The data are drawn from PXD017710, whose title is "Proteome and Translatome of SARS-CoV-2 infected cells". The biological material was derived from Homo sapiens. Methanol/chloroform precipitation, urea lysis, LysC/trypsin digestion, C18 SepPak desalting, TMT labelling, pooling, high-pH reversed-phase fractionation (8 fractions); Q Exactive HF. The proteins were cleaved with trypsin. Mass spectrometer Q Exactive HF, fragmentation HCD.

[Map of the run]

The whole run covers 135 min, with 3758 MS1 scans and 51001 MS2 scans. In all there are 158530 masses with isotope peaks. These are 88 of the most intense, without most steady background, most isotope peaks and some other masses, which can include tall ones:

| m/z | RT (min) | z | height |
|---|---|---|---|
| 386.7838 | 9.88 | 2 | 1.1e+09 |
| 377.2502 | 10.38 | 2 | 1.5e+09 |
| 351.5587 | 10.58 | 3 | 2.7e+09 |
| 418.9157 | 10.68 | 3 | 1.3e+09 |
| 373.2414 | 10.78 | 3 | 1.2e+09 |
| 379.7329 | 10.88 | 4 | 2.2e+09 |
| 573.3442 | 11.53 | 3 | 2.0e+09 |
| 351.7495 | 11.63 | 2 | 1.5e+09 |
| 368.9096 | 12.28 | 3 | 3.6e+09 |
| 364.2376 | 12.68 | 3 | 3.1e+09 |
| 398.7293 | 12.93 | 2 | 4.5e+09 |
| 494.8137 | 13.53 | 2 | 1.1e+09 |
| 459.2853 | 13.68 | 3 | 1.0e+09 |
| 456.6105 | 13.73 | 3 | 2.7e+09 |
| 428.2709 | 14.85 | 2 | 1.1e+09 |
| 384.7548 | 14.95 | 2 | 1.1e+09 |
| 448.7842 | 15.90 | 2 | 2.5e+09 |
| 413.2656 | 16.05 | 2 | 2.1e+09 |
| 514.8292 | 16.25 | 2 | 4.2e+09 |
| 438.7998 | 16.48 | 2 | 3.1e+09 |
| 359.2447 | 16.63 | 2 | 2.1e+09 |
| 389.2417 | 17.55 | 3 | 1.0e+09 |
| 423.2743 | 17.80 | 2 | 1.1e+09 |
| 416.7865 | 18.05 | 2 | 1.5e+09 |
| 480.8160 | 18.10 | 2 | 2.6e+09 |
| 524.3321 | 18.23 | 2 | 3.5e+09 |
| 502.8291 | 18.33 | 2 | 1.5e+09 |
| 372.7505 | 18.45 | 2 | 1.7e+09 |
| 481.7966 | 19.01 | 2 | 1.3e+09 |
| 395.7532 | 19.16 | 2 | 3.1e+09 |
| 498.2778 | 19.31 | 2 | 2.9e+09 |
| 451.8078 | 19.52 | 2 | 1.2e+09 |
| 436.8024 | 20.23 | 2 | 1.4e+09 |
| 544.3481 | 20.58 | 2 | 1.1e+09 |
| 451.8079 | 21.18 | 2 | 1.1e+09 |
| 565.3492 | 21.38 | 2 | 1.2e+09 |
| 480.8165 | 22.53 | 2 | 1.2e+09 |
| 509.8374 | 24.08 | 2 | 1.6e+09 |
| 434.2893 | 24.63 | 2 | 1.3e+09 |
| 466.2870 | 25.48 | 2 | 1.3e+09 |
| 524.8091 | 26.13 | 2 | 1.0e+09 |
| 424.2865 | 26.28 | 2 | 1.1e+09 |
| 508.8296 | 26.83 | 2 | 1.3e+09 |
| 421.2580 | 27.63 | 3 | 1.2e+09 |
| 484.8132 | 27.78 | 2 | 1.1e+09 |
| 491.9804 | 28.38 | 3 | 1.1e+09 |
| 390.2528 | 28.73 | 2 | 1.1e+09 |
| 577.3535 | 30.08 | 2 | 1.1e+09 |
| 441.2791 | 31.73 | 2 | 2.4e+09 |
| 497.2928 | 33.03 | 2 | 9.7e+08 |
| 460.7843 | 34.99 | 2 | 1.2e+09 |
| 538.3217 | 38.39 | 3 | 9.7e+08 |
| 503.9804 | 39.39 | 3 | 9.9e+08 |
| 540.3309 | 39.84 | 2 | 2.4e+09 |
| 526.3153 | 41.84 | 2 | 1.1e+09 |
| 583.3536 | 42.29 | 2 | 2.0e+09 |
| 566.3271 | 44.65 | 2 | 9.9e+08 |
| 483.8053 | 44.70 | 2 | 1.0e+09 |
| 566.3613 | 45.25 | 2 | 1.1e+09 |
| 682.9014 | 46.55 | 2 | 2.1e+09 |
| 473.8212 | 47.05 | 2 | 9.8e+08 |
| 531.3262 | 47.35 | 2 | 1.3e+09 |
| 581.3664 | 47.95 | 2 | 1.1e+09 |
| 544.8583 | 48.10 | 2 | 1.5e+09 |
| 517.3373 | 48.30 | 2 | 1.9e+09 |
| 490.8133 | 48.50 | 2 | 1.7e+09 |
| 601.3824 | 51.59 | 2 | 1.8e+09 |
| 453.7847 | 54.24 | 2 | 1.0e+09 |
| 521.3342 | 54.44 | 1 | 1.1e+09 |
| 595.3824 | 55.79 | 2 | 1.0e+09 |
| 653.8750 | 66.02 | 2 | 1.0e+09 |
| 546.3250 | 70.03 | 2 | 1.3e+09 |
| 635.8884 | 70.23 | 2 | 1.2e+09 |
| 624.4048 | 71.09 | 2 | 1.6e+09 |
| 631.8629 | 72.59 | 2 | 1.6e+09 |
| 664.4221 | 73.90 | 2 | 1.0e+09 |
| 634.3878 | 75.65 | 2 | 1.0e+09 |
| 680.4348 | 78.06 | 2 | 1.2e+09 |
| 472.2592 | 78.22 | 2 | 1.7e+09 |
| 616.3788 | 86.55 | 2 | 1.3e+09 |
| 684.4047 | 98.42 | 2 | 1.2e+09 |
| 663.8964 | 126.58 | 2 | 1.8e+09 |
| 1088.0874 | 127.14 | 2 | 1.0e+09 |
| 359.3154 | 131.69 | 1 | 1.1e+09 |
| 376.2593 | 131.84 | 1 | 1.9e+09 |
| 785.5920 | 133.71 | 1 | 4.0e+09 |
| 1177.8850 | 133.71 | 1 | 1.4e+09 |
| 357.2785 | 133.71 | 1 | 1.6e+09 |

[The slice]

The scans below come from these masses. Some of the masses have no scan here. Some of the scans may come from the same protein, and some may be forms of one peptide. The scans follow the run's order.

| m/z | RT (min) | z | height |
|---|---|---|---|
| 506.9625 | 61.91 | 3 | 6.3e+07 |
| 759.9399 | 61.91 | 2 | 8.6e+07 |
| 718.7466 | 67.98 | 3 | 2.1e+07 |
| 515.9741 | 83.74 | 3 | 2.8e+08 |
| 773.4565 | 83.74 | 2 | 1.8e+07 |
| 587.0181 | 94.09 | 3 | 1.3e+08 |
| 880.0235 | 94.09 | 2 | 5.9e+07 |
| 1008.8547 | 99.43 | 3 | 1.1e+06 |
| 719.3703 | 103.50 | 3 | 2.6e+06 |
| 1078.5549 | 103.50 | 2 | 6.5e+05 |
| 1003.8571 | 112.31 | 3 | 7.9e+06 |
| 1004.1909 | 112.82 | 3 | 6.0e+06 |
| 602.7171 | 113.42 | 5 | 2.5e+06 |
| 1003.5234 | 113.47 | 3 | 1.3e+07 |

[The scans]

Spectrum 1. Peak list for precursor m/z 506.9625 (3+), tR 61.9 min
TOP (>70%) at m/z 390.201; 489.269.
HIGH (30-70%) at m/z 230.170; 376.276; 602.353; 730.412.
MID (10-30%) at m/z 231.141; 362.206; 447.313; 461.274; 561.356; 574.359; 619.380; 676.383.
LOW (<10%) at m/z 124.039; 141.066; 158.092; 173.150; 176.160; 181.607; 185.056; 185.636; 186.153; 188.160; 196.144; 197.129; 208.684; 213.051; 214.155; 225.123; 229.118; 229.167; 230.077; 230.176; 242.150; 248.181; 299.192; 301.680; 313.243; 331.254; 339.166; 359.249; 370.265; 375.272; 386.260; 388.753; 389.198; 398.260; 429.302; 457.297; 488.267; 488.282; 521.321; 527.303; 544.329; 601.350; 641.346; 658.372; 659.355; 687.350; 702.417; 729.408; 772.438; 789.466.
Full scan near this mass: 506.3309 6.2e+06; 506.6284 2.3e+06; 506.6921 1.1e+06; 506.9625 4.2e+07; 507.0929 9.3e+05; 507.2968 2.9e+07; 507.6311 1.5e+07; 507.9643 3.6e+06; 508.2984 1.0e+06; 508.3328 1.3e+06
Putative peptide: (+229.16)-C(+57.02)VLQIDNAK(+229.16)
Confidence in the match: confident
Annotated peaks: 489.269 b2, 390.201 b1, 602.353 b3, 376.276 y1, 230.170 tag ion, 730.412 b4, 461.274 a2, 561.356 y3, 447.313 y2, 676.383 y4, 362.206 a1, 574.359 a3, 702.417 a4, 659.355 y4-NH3, 544.329 y3-NH3, 789.466 y5, 242.150 internal-LQ, 230.077 internal-DN, 772.438 y5-NH3, 229.118 internal-ID, 214.155 internal-LQ-CO, 658.372 y4-H2O, 429.302 y2-H2O, 359.249 y1-NH3

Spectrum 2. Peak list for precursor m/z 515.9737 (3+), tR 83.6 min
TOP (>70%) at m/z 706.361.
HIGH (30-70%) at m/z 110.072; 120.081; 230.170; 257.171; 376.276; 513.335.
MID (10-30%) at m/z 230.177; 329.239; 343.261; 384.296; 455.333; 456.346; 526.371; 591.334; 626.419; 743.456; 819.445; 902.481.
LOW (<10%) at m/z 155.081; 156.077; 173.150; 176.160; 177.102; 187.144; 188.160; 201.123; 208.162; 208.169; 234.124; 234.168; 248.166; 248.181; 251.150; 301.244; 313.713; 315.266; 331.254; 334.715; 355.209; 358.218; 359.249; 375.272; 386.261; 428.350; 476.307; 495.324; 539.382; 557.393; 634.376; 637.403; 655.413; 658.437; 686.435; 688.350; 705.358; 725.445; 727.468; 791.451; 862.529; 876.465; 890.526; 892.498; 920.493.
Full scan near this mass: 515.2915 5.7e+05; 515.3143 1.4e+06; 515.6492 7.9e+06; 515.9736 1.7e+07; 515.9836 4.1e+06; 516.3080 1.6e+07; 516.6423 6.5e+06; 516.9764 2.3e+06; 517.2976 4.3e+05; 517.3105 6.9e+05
Putative peptide: (+229.16)-VFDDLTLHK(+229.16)
Confidence in the match: confident
Annotated peaks: 706.361 b4, 376.276 y1, 120.081 imm(F), 230.170 tag ion, 110.072 imm(H), 513.335 y2, 257.171 y2^2+, 591.334 b3, 329.239 b1, 819.445 b5, 626.419 y3, 902.481 b6-H2O, 301.244 a1, 476.307 b2, 920.493 b6, 251.150 internal-LH, 791.451 a5, 727.468 y4, 495.324 y2-H2O, 359.249 y1-NH3, 892.498 a6, 688.350 b4-H2O, 313.713 y3^2+

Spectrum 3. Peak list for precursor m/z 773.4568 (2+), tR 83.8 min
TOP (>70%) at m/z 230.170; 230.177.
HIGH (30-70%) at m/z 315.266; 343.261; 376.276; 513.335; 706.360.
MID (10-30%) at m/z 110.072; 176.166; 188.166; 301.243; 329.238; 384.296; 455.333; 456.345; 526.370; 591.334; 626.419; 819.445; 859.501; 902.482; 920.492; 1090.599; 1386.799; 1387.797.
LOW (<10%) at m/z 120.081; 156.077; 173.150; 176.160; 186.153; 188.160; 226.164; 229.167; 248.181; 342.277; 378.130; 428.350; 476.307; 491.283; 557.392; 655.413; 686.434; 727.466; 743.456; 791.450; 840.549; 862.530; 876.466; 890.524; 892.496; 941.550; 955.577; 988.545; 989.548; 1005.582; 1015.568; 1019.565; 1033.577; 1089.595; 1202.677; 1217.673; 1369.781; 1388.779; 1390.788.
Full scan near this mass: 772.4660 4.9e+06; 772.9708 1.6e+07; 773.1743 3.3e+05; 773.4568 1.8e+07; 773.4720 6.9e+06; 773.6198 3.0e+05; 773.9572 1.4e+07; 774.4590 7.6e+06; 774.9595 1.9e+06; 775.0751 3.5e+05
The same neutral mass as scan 2, at another charge and at about the same time. Recurring here: that scan's b3, b4, b5, b6, y1, y2, y3 and y4.
Putative peptide: (+229.16)-VFDDLTLHK(+229.16)
Confidence in the match: confident
Annotated peaks: 230.170 tag ion, 706.360 b4, 376.276 y1, 513.335 y2, 329.238 b1, 301.243 a1, 591.334 b3, 920.492 b6, 110.072 imm(H), 819.445 b5, 902.482 b6-H2O, 626.419 y3, 840.549 y5, 120.081 imm(F), 727.466 y4, 1033.577 b7, 955.577 y6, 476.307 b2, 1015.568 b7-H2O, 1217.673 y8, 378.130 internal-FDD, 892.496 a6, 791.450 a5, 1005.582 a7

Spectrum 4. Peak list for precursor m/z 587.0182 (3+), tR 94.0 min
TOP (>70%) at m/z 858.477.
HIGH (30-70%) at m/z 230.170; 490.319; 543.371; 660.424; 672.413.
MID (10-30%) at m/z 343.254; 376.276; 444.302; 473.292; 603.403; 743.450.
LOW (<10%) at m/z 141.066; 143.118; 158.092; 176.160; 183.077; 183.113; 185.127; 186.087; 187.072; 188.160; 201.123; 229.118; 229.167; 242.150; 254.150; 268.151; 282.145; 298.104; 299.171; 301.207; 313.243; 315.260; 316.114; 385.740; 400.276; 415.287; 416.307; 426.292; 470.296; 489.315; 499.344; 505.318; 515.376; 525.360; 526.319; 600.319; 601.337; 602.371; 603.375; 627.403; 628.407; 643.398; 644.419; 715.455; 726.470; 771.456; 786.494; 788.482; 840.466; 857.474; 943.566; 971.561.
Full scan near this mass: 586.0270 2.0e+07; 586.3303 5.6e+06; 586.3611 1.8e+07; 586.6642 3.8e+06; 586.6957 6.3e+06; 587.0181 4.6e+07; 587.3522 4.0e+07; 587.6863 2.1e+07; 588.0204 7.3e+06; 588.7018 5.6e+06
Putative peptide: (+229.16)-LTVEADLQGLNK(+229.16)
Confidence in the match: confident
Annotated peaks: 858.477 b6, 230.170 tag ion, 490.319 y2, 672.413 b4, 660.424 y4, 543.371 b3, 376.276 y1, 444.302 b2, 343.254 b1, 743.450 b5, 473.292 y2-NH3, 603.403 y3, 315.260 a1, 771.456 y5-NH3, 515.376 a3, 201.123 internal-TV, 644.419 a4, 840.466 b6-H2O, 788.482 y5, 971.561 b7, 525.360 b3-H2O, 187.072 internal-AD, 426.292 b2-H2O, 186.087 internal-QG, 298.104 internal-EAD-H2O, 299.171 internal-LQG, 242.150 internal-LQ, 715.455 a5, 229.118 internal-VE, 643.398 y4-NH3, 158.092 internal-QG-CO, 183.113 internal-TV-H2O, 316.114 internal-EAD, 416.307 a2, 943.566 a7
Likely also present: (+229.16)-LGVQVVITDPEK(+229.16) (3+), giving 400.276 b2, 499.344 b3, 505.318 y2, 602.371 y3, 627.403 b4, 726.470 b5

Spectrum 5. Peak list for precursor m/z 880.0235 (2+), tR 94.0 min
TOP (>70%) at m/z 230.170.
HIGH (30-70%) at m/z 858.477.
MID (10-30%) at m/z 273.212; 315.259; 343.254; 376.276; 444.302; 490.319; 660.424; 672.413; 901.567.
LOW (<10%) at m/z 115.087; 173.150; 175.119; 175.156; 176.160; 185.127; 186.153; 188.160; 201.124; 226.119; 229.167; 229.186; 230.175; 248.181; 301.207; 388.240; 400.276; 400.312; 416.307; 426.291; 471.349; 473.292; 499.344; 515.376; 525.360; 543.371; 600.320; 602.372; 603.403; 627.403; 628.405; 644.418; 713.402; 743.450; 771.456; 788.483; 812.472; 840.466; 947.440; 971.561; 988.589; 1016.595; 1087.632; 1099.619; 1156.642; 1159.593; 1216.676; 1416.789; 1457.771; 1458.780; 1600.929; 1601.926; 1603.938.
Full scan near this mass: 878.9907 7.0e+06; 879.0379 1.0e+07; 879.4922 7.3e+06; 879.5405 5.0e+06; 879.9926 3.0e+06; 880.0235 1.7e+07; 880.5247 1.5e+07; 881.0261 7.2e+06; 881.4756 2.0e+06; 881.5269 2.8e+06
Same neutral mass as scan 4, in a different charge state and at about the same time. The peaks in common include scan 4's b5, b6, b7, y1, y2, y3, y4 and y5.
Putative peptide: (+229.16)-LTVEADLQGLNK(+229.16)
Confidence in the match: confident
Annotated peaks: 230.170 tag ion, 858.477 b6, 444.302 b2, 343.254 b1, 672.413 b4, 376.276 y1, 315.259 a1, 660.424 y4, 490.319 y2, 901.567 y6, 543.371 b3, 971.561 b7, 788.483 y5, 1099.619 b8, 1156.642 b9, 515.376 a3, 1016.595 y7, 1087.632 y8, 743.450 b5, 603.403 y3, 1216.676 y9, 525.360 b3-H2O, 771.456 y5-NH3, 416.307 a2, 644.418 a4, 426.291 b2-H2O, 1416.789 y11, 473.292 y2-NH3, 201.124 internal-TV, 840.466 b6-H2O

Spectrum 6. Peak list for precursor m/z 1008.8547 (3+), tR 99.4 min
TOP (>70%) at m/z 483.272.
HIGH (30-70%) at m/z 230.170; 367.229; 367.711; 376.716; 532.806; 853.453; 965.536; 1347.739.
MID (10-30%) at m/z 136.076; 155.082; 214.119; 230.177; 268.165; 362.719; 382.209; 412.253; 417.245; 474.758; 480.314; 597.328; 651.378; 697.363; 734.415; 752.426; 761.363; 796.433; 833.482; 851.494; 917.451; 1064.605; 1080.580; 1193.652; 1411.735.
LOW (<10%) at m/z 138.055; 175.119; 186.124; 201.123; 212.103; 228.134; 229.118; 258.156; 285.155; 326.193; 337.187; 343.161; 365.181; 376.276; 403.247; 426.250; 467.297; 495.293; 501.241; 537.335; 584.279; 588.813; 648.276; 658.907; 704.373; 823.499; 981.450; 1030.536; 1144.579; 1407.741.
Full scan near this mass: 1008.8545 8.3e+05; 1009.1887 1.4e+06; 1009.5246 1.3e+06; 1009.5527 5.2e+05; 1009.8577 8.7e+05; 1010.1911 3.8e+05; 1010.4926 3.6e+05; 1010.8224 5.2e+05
Putative peptide: (+229.16)-HLGNTVNVEVDAAPGLNLGVIM(+15.99)NEM(+15.99)R
Confidence in the match: fairly confident
Annotated peaks: 483.272 b7^2+, 230.170 tag ion, 367.711 b5-H2O^2+, 532.806 b8^2+, 376.716 b5^2+, 965.536 b7, 367.229 b1, 752.426 b5, 155.082 internal-PG, 851.494 b6, 917.451 y8-CH4SO, 597.328 b9^2+, 480.314 b2, 417.245 b6-H2O^2+, 651.378 b4, 734.415 b5-H2O, 474.758 b7-NH3^2+, 1193.652 b9, 214.119 internal-VN, 268.165 internal-PGL, 833.482 b6-H2O, 382.209 internal-PGLN, 1064.605 b8, 761.363 y6-CH4SO, 1411.735 y13-CH4SO, 704.373 b11^2+, 1407.741 b11, 537.335 b3, 175.119 y1, 326.193 b4^2+, 1144.579 y10-CH4SO, 258.156 y2-CH4SO, 588.813 b9-NH3^2+, 495.293 internal-PGLNL, 981.450 y8, 186.124 internal-VN-CO, 426.250 b6^2+, 648.276 y5-CH4SO, 201.123 internal-TV, 823.499 a6, 228.134 internal-LN, 229.118 internal-VE, 285.155 internal-LGN, 343.161 internal-NVE, 1030.536 y9-CH4SO, 501.241 y4-CH4SO

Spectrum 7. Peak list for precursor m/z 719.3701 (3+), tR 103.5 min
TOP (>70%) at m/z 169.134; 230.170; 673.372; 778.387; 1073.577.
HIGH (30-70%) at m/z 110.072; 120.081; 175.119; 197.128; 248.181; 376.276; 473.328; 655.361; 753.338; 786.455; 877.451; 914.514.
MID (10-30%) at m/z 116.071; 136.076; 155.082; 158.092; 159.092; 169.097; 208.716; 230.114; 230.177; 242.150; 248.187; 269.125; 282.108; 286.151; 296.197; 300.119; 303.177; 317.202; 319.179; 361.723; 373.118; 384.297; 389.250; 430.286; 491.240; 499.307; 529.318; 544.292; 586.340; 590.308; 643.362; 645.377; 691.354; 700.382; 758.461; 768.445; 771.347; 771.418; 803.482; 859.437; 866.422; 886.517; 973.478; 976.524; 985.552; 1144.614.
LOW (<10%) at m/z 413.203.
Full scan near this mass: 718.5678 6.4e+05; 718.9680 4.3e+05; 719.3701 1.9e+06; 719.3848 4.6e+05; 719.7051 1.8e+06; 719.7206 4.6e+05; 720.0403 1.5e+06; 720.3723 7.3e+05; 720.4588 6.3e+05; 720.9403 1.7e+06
Putative peptide: (+229.16)-SLS(+79.97)SSLQAPVVSTVGMQR
Confidence in the match: fairly confident
Alternative assignments: (+229.16)-SLSS(+79.97)SLQAPVVSTVGMQR (doubtful)
Localization is not certain.
Annotated peaks (first sequence): 230.170 tag ion, 1073.577 y10, 169.134 internal-PV-CO, 673.372 b5-H3PO4, 778.387 y7, 197.128 internal-PV, 877.451 y8, 175.119 y1, 753.338 b5-H2O, 914.514 b7-H3PO4, 786.455 b6-H3PO4, 499.307 b3-H3PO4, 586.340 b4-H3PO4, 491.240 y4, 976.524 y9, 985.552 b8-H3PO4, 317.202 b1, 590.308 y5, 691.354 y6, 866.422 b6-H2O, 771.347 b5, 169.097 internal-AP, 286.151 y2-NH3, 296.197 internal-PVV, 430.286 b2, 1144.614 y11, 859.437 y8-H2O, 242.150 internal-LQ, 303.177 y2, 158.092 y1-NH3

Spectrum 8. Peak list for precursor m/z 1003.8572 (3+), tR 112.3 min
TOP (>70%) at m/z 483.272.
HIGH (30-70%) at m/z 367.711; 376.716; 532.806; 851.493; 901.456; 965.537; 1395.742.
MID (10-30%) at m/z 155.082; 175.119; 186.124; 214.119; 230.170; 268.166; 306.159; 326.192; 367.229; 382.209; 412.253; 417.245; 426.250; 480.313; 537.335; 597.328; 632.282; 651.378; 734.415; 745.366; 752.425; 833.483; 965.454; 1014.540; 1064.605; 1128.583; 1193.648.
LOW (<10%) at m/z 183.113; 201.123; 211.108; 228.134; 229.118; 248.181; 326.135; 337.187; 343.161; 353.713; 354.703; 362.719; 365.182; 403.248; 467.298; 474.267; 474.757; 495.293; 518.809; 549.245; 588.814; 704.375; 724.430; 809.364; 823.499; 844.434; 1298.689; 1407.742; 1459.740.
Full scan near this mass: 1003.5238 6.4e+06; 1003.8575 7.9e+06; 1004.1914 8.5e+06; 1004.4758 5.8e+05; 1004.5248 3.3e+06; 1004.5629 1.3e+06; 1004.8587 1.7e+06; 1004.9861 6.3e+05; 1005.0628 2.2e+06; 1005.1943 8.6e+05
Putative peptide: (+229.16)-HLGNTVNVEVDAAPGLNLGVIM(+15.99)NEMR selected as M+1
Confidence in the match: confident
Annotated peaks: 483.272 b7^2+, 367.711 b5-H2O^2+, 1395.742 y13-CH4SO, 901.456 y8-CH4SO, 376.716 b5^2+, 965.537 b7, 532.806 b8^2+, 851.493 b6, 651.378 b4, 367.229 b1, 752.425 b5, 155.082 internal-PG, 480.313 b2, 417.245 b6-H2O^2+, 230.170 tag ion, 597.328 b9^2+, 382.209 internal-PGLN, 426.250 b6^2+, 745.366 y6-CH4SO, 1128.583 y10-CH4SO, 306.159 y2, 214.119 internal-VN, 734.415 b5-H2O, 1193.648 b9, 965.454 y8, 186.124 internal-VN-CO, 175.119 y1, 1014.540 y9-CH4SO, 1064.605 b8, 268.166 internal-PGL, 326.192 b4^2+, 833.483 b6-H2O, 632.282 y5-CH4SO, 537.335 b3, 823.499 a6, 474.267 b7-H2O^2+, 549.245 y4, 495.293 internal-PGLNL, 229.118 internal-VE, 343.161 internal-NVE, 474.757 b7-NH3^2+, 588.814 b9-NH3^2+, 1298.689 y12-CH4SO, 183.113 internal-TV-H2O, 809.364 y6, 844.434 y7-CH4SO, 228.134 internal-LN, 201.123 internal-TV, 704.375 b11^2+, 724.430 a5, 211.108 internal-VE-H2O, 1459.740 y13, 1407.742 b11

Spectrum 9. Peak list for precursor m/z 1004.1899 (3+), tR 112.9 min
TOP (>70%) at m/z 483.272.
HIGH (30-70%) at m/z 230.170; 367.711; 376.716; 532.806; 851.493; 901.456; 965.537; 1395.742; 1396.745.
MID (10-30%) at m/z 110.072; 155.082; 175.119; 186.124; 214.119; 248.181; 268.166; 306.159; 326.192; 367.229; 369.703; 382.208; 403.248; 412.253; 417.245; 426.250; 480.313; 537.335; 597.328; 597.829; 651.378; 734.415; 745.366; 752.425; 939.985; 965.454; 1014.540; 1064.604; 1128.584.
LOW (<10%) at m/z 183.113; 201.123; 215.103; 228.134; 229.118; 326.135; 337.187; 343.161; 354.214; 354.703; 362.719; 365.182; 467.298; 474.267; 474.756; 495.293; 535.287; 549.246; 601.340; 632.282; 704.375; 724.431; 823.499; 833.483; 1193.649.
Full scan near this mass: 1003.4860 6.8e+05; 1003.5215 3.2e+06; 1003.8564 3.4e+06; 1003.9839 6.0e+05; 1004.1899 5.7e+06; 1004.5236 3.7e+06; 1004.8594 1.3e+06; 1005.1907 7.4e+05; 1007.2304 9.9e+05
Putative peptide: (+229.16)-HLGNTVNVEVDAAPGLNLGVIM(+15.99)NEMR selected as M+2
Confidence in the match: fairly confident
Annotated peaks: 483.272 b7^2+, 367.711 b5-H2O^2+, 1396.745 y13-CH4SO isotope, 1395.742 y13-CH4SO, 230.170 tag ion, 532.806 b8^2+, 376.716 b5^2+, 901.456 y8-CH4SO, 965.537 b7, 851.493 b6, 155.082 internal-PG, 367.229 b1, 651.378 b4, 752.425 b5, 175.119 y1, 480.313 b2, 417.245 b6-H2O^2+, 214.119 internal-VN, 426.250 b6^2+, 597.829 b9^2+ isotope, 382.208 internal-PGLN, 306.159 y2, 597.328 b9^2+, 745.366 y6-CH4SO, 186.124 internal-VN-CO, 1128.584 y10-CH4SO, 734.415 b5-H2O, 268.166 internal-PGL, 326.192 b4^2+, 1014.540 y9-CH4SO, 1064.604 b8, 110.072 imm(H), 537.335 b3, 965.454 y8, 495.293 internal-PGLNL, 343.161 internal-NVE, 229.118 internal-VE, 1193.649 b9, 833.483 b6-H2O, 704.375 b11^2+, 632.282 y5-CH4SO, 823.499 a6, 201.123 internal-TV, 474.267 b7-H2O^2+, 183.113 internal-TV-H2O, 474.756 b7-NH3^2+, 228.134 internal-LN, 549.246 y4, 724.431 a5, 215.103 internal-VD

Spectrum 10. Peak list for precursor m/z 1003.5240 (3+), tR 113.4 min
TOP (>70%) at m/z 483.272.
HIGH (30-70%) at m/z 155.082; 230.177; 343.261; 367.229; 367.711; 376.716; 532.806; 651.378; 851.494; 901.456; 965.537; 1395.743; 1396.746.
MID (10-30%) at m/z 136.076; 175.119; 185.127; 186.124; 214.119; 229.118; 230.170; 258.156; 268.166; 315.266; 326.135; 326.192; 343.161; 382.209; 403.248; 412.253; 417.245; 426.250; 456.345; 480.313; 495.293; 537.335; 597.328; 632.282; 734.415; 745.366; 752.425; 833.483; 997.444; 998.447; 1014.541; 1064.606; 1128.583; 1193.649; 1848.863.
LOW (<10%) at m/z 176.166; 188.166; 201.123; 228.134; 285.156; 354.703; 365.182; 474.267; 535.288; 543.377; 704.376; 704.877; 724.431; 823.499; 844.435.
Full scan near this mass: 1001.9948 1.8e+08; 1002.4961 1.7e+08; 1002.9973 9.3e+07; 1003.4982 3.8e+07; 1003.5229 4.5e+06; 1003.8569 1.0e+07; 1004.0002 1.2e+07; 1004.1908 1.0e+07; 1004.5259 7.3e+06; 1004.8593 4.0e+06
Against scan 6, the neutral mass is about 15.99 Da lighter. Recurring here: scan 6's b7, b7^2+, b8, b8^2+, b9, b9^2+, b11^2+ and y1.
Putative peptide: (+229.16)-HLGNTVNVEVDAAPGLNLGVIM(+15.99)NEMR
Confidence in the match: tentative
Alternative assignments: (+229.16)-HLGNTVNVEVDAAPGLNLGVIMNEM(+15.99)R (tentative)
Localization is not certain.
Annotated peaks (first sequence): 483.272 b7^2+, 367.711 b5-H2O^2+, 1396.746 y13-CH4SO isotope, 901.456 y8-CH4SO, 532.806 b8^2+, 965.537 b7, 1395.743 y13-CH4SO, 376.716 b5^2+, 367.229 b1, 851.494 b6, 651.378 b4, 155.082 internal-PG, 752.425 b5, 230.170 tag ion, 480.313 b2, 382.209 internal-PGLN, 745.366 y6-CH4SO, 417.245 b6-H2O^2+, 214.119 internal-VN, 597.328 b9^2+, 326.192 b4^2+, 734.415 b5-H2O, 186.124 internal-VN-CO, 632.282 y5-CH4SO, 268.166 internal-PGL, 1128.583 y10-CH4SO, 426.250 b6^2+, 1014.541 y9-CH4SO, 175.119 y1, 495.293 internal-PGLNL, 1064.606 b8, 537.335 b3, 1193.649 b9, 833.483 b6-H2O, 343.161 internal-NVE, 229.118 internal-VE, 474.267 b7-H2O^2+, 823.499 a6, 844.435 y7-CH4SO, 285.156 internal-LGN, 704.877 b11^2+ isotope, 704.376 b11^2+, 228.134 internal-LN, 201.123 internal-TV, 724.431 a5

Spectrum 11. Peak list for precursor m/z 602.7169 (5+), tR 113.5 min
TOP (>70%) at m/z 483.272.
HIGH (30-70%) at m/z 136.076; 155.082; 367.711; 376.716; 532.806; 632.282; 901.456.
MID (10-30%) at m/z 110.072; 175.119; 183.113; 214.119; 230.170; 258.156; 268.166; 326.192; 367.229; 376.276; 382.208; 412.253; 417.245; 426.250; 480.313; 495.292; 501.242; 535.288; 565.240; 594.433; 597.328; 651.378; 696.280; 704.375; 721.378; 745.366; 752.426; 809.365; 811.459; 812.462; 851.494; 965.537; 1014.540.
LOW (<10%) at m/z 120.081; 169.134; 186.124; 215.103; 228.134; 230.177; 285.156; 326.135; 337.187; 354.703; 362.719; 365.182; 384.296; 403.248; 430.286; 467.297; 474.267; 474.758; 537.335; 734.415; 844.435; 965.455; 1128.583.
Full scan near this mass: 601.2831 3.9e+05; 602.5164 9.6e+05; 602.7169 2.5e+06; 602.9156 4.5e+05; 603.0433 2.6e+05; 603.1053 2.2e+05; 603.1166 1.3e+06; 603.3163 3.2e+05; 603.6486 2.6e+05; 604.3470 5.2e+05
Putative peptide: (+229.16)-HLGNTVNVEVDAAPGLNLGVIMNEM(+15.99)R selected as M+1
Confidence in the match: fairly confident
Annotated peaks: 483.272 b7^2+, 367.711 b5-H2O^2+, 376.716 b5^2+, 532.806 b8^2+, 901.456 y8-CH4SO, 632.282 y5-CH4SO, 155.082 internal-PG, 745.366 y6-CH4SO, 382.208 internal-PGLN, 501.242 y4-CH4SO, 597.328 b9^2+, 326.192 b4^2+, 965.537 b7, 230.170 tag ion, 851.494 b6, 417.245 b6-H2O^2+, 651.378 b4, 258.156 y2-CH4SO, 696.280 y5, 367.229 b1, 752.426 b5, 704.375 b11^2+, 809.365 y6, 175.119 y1, 565.240 y4, 268.166 internal-PGL, 426.250 b6^2+, 480.313 b2, 110.072 imm(H), 214.119 internal-VN, 495.292 internal-PGLNL, 1014.540 y9-CH4SO, 734.415 b5-H2O, 228.134 internal-LN, 186.124 internal-VN-CO, 215.103 internal-VD, 474.267 b7-H2O^2+, 844.435 y7-CH4SO, 285.156 internal-LGN, 1128.583 y10-CH4SO, 965.455 y8, 474.758 b7-NH3^2+, 537.335 b3

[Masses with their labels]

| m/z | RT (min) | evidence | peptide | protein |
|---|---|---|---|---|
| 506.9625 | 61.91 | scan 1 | (+229.16)-C(+57.02)VLQIDNAK(+229.16) | KRT20 (or a close relative) |
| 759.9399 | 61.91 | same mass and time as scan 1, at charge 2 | (+229.16)-C(+57.02)VLQIDNAK(+229.16) | KRT20 (or a close relative) |
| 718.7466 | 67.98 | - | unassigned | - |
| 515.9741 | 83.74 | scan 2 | (+229.16)-VFDDLTLHK(+229.16) | KRT20 (or a close relative) |
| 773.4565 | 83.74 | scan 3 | (+229.16)-VFDDLTLHK(+229.16) | KRT20 (or a close relative) |
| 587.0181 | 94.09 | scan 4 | (+229.16)-LTVEADLQGLNK(+229.16) | KRT20 (or a close relative) |
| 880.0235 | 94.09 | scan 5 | (+229.16)-LTVEADLQGLNK(+229.16) | KRT20 (or a close relative) |
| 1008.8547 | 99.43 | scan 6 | (+229.16)-HLGNTVNVEVDAAPGLNLGVIM(+15.99)NEM(+15.99)R | KRT20 (or a close relative) |
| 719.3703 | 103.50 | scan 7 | (+229.16)-SLS(+79.97)SSLQAPVVSTVGMQR (site uncertain) | KRT20 (or a close relative) |
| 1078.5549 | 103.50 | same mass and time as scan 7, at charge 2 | (+229.16)-SLS(+79.97)SSLQAPVVSTVGMQR (site uncertain) | KRT20 (or a close relative) |
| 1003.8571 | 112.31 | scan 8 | (+229.16)-HLGNTVNVEVDAAPGLNLGVIM(+15.99)NEMR selected as M+1 | KRT20 (or a close relative) |
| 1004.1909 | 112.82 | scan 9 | (+229.16)-HLGNTVNVEVDAAPGLNLGVIM(+15.99)NEMR selected as M+2 | KRT20 (or a close relative) |
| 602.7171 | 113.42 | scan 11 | (+229.16)-HLGNTVNVEVDAAPGLNLGVIMNEM(+15.99)R selected as M+1 | KRT20 (or a close relative) |
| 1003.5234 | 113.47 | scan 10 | (+229.16)-HLGNTVNVEVDAAPGLNLGVIM(+15.99)NEMR (site uncertain) | KRT20 (or a close relative) |

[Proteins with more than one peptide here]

- Scans 1, 2, 3, 4, 5, 6, 7, 8, 9, 10 and 11: 5 peptides of Keratin, type I cytoskeletal 20 (KRT20, P35900). These scans cover residues 11-28, 141-149, 167-187 and 218-243 of its 424 residues.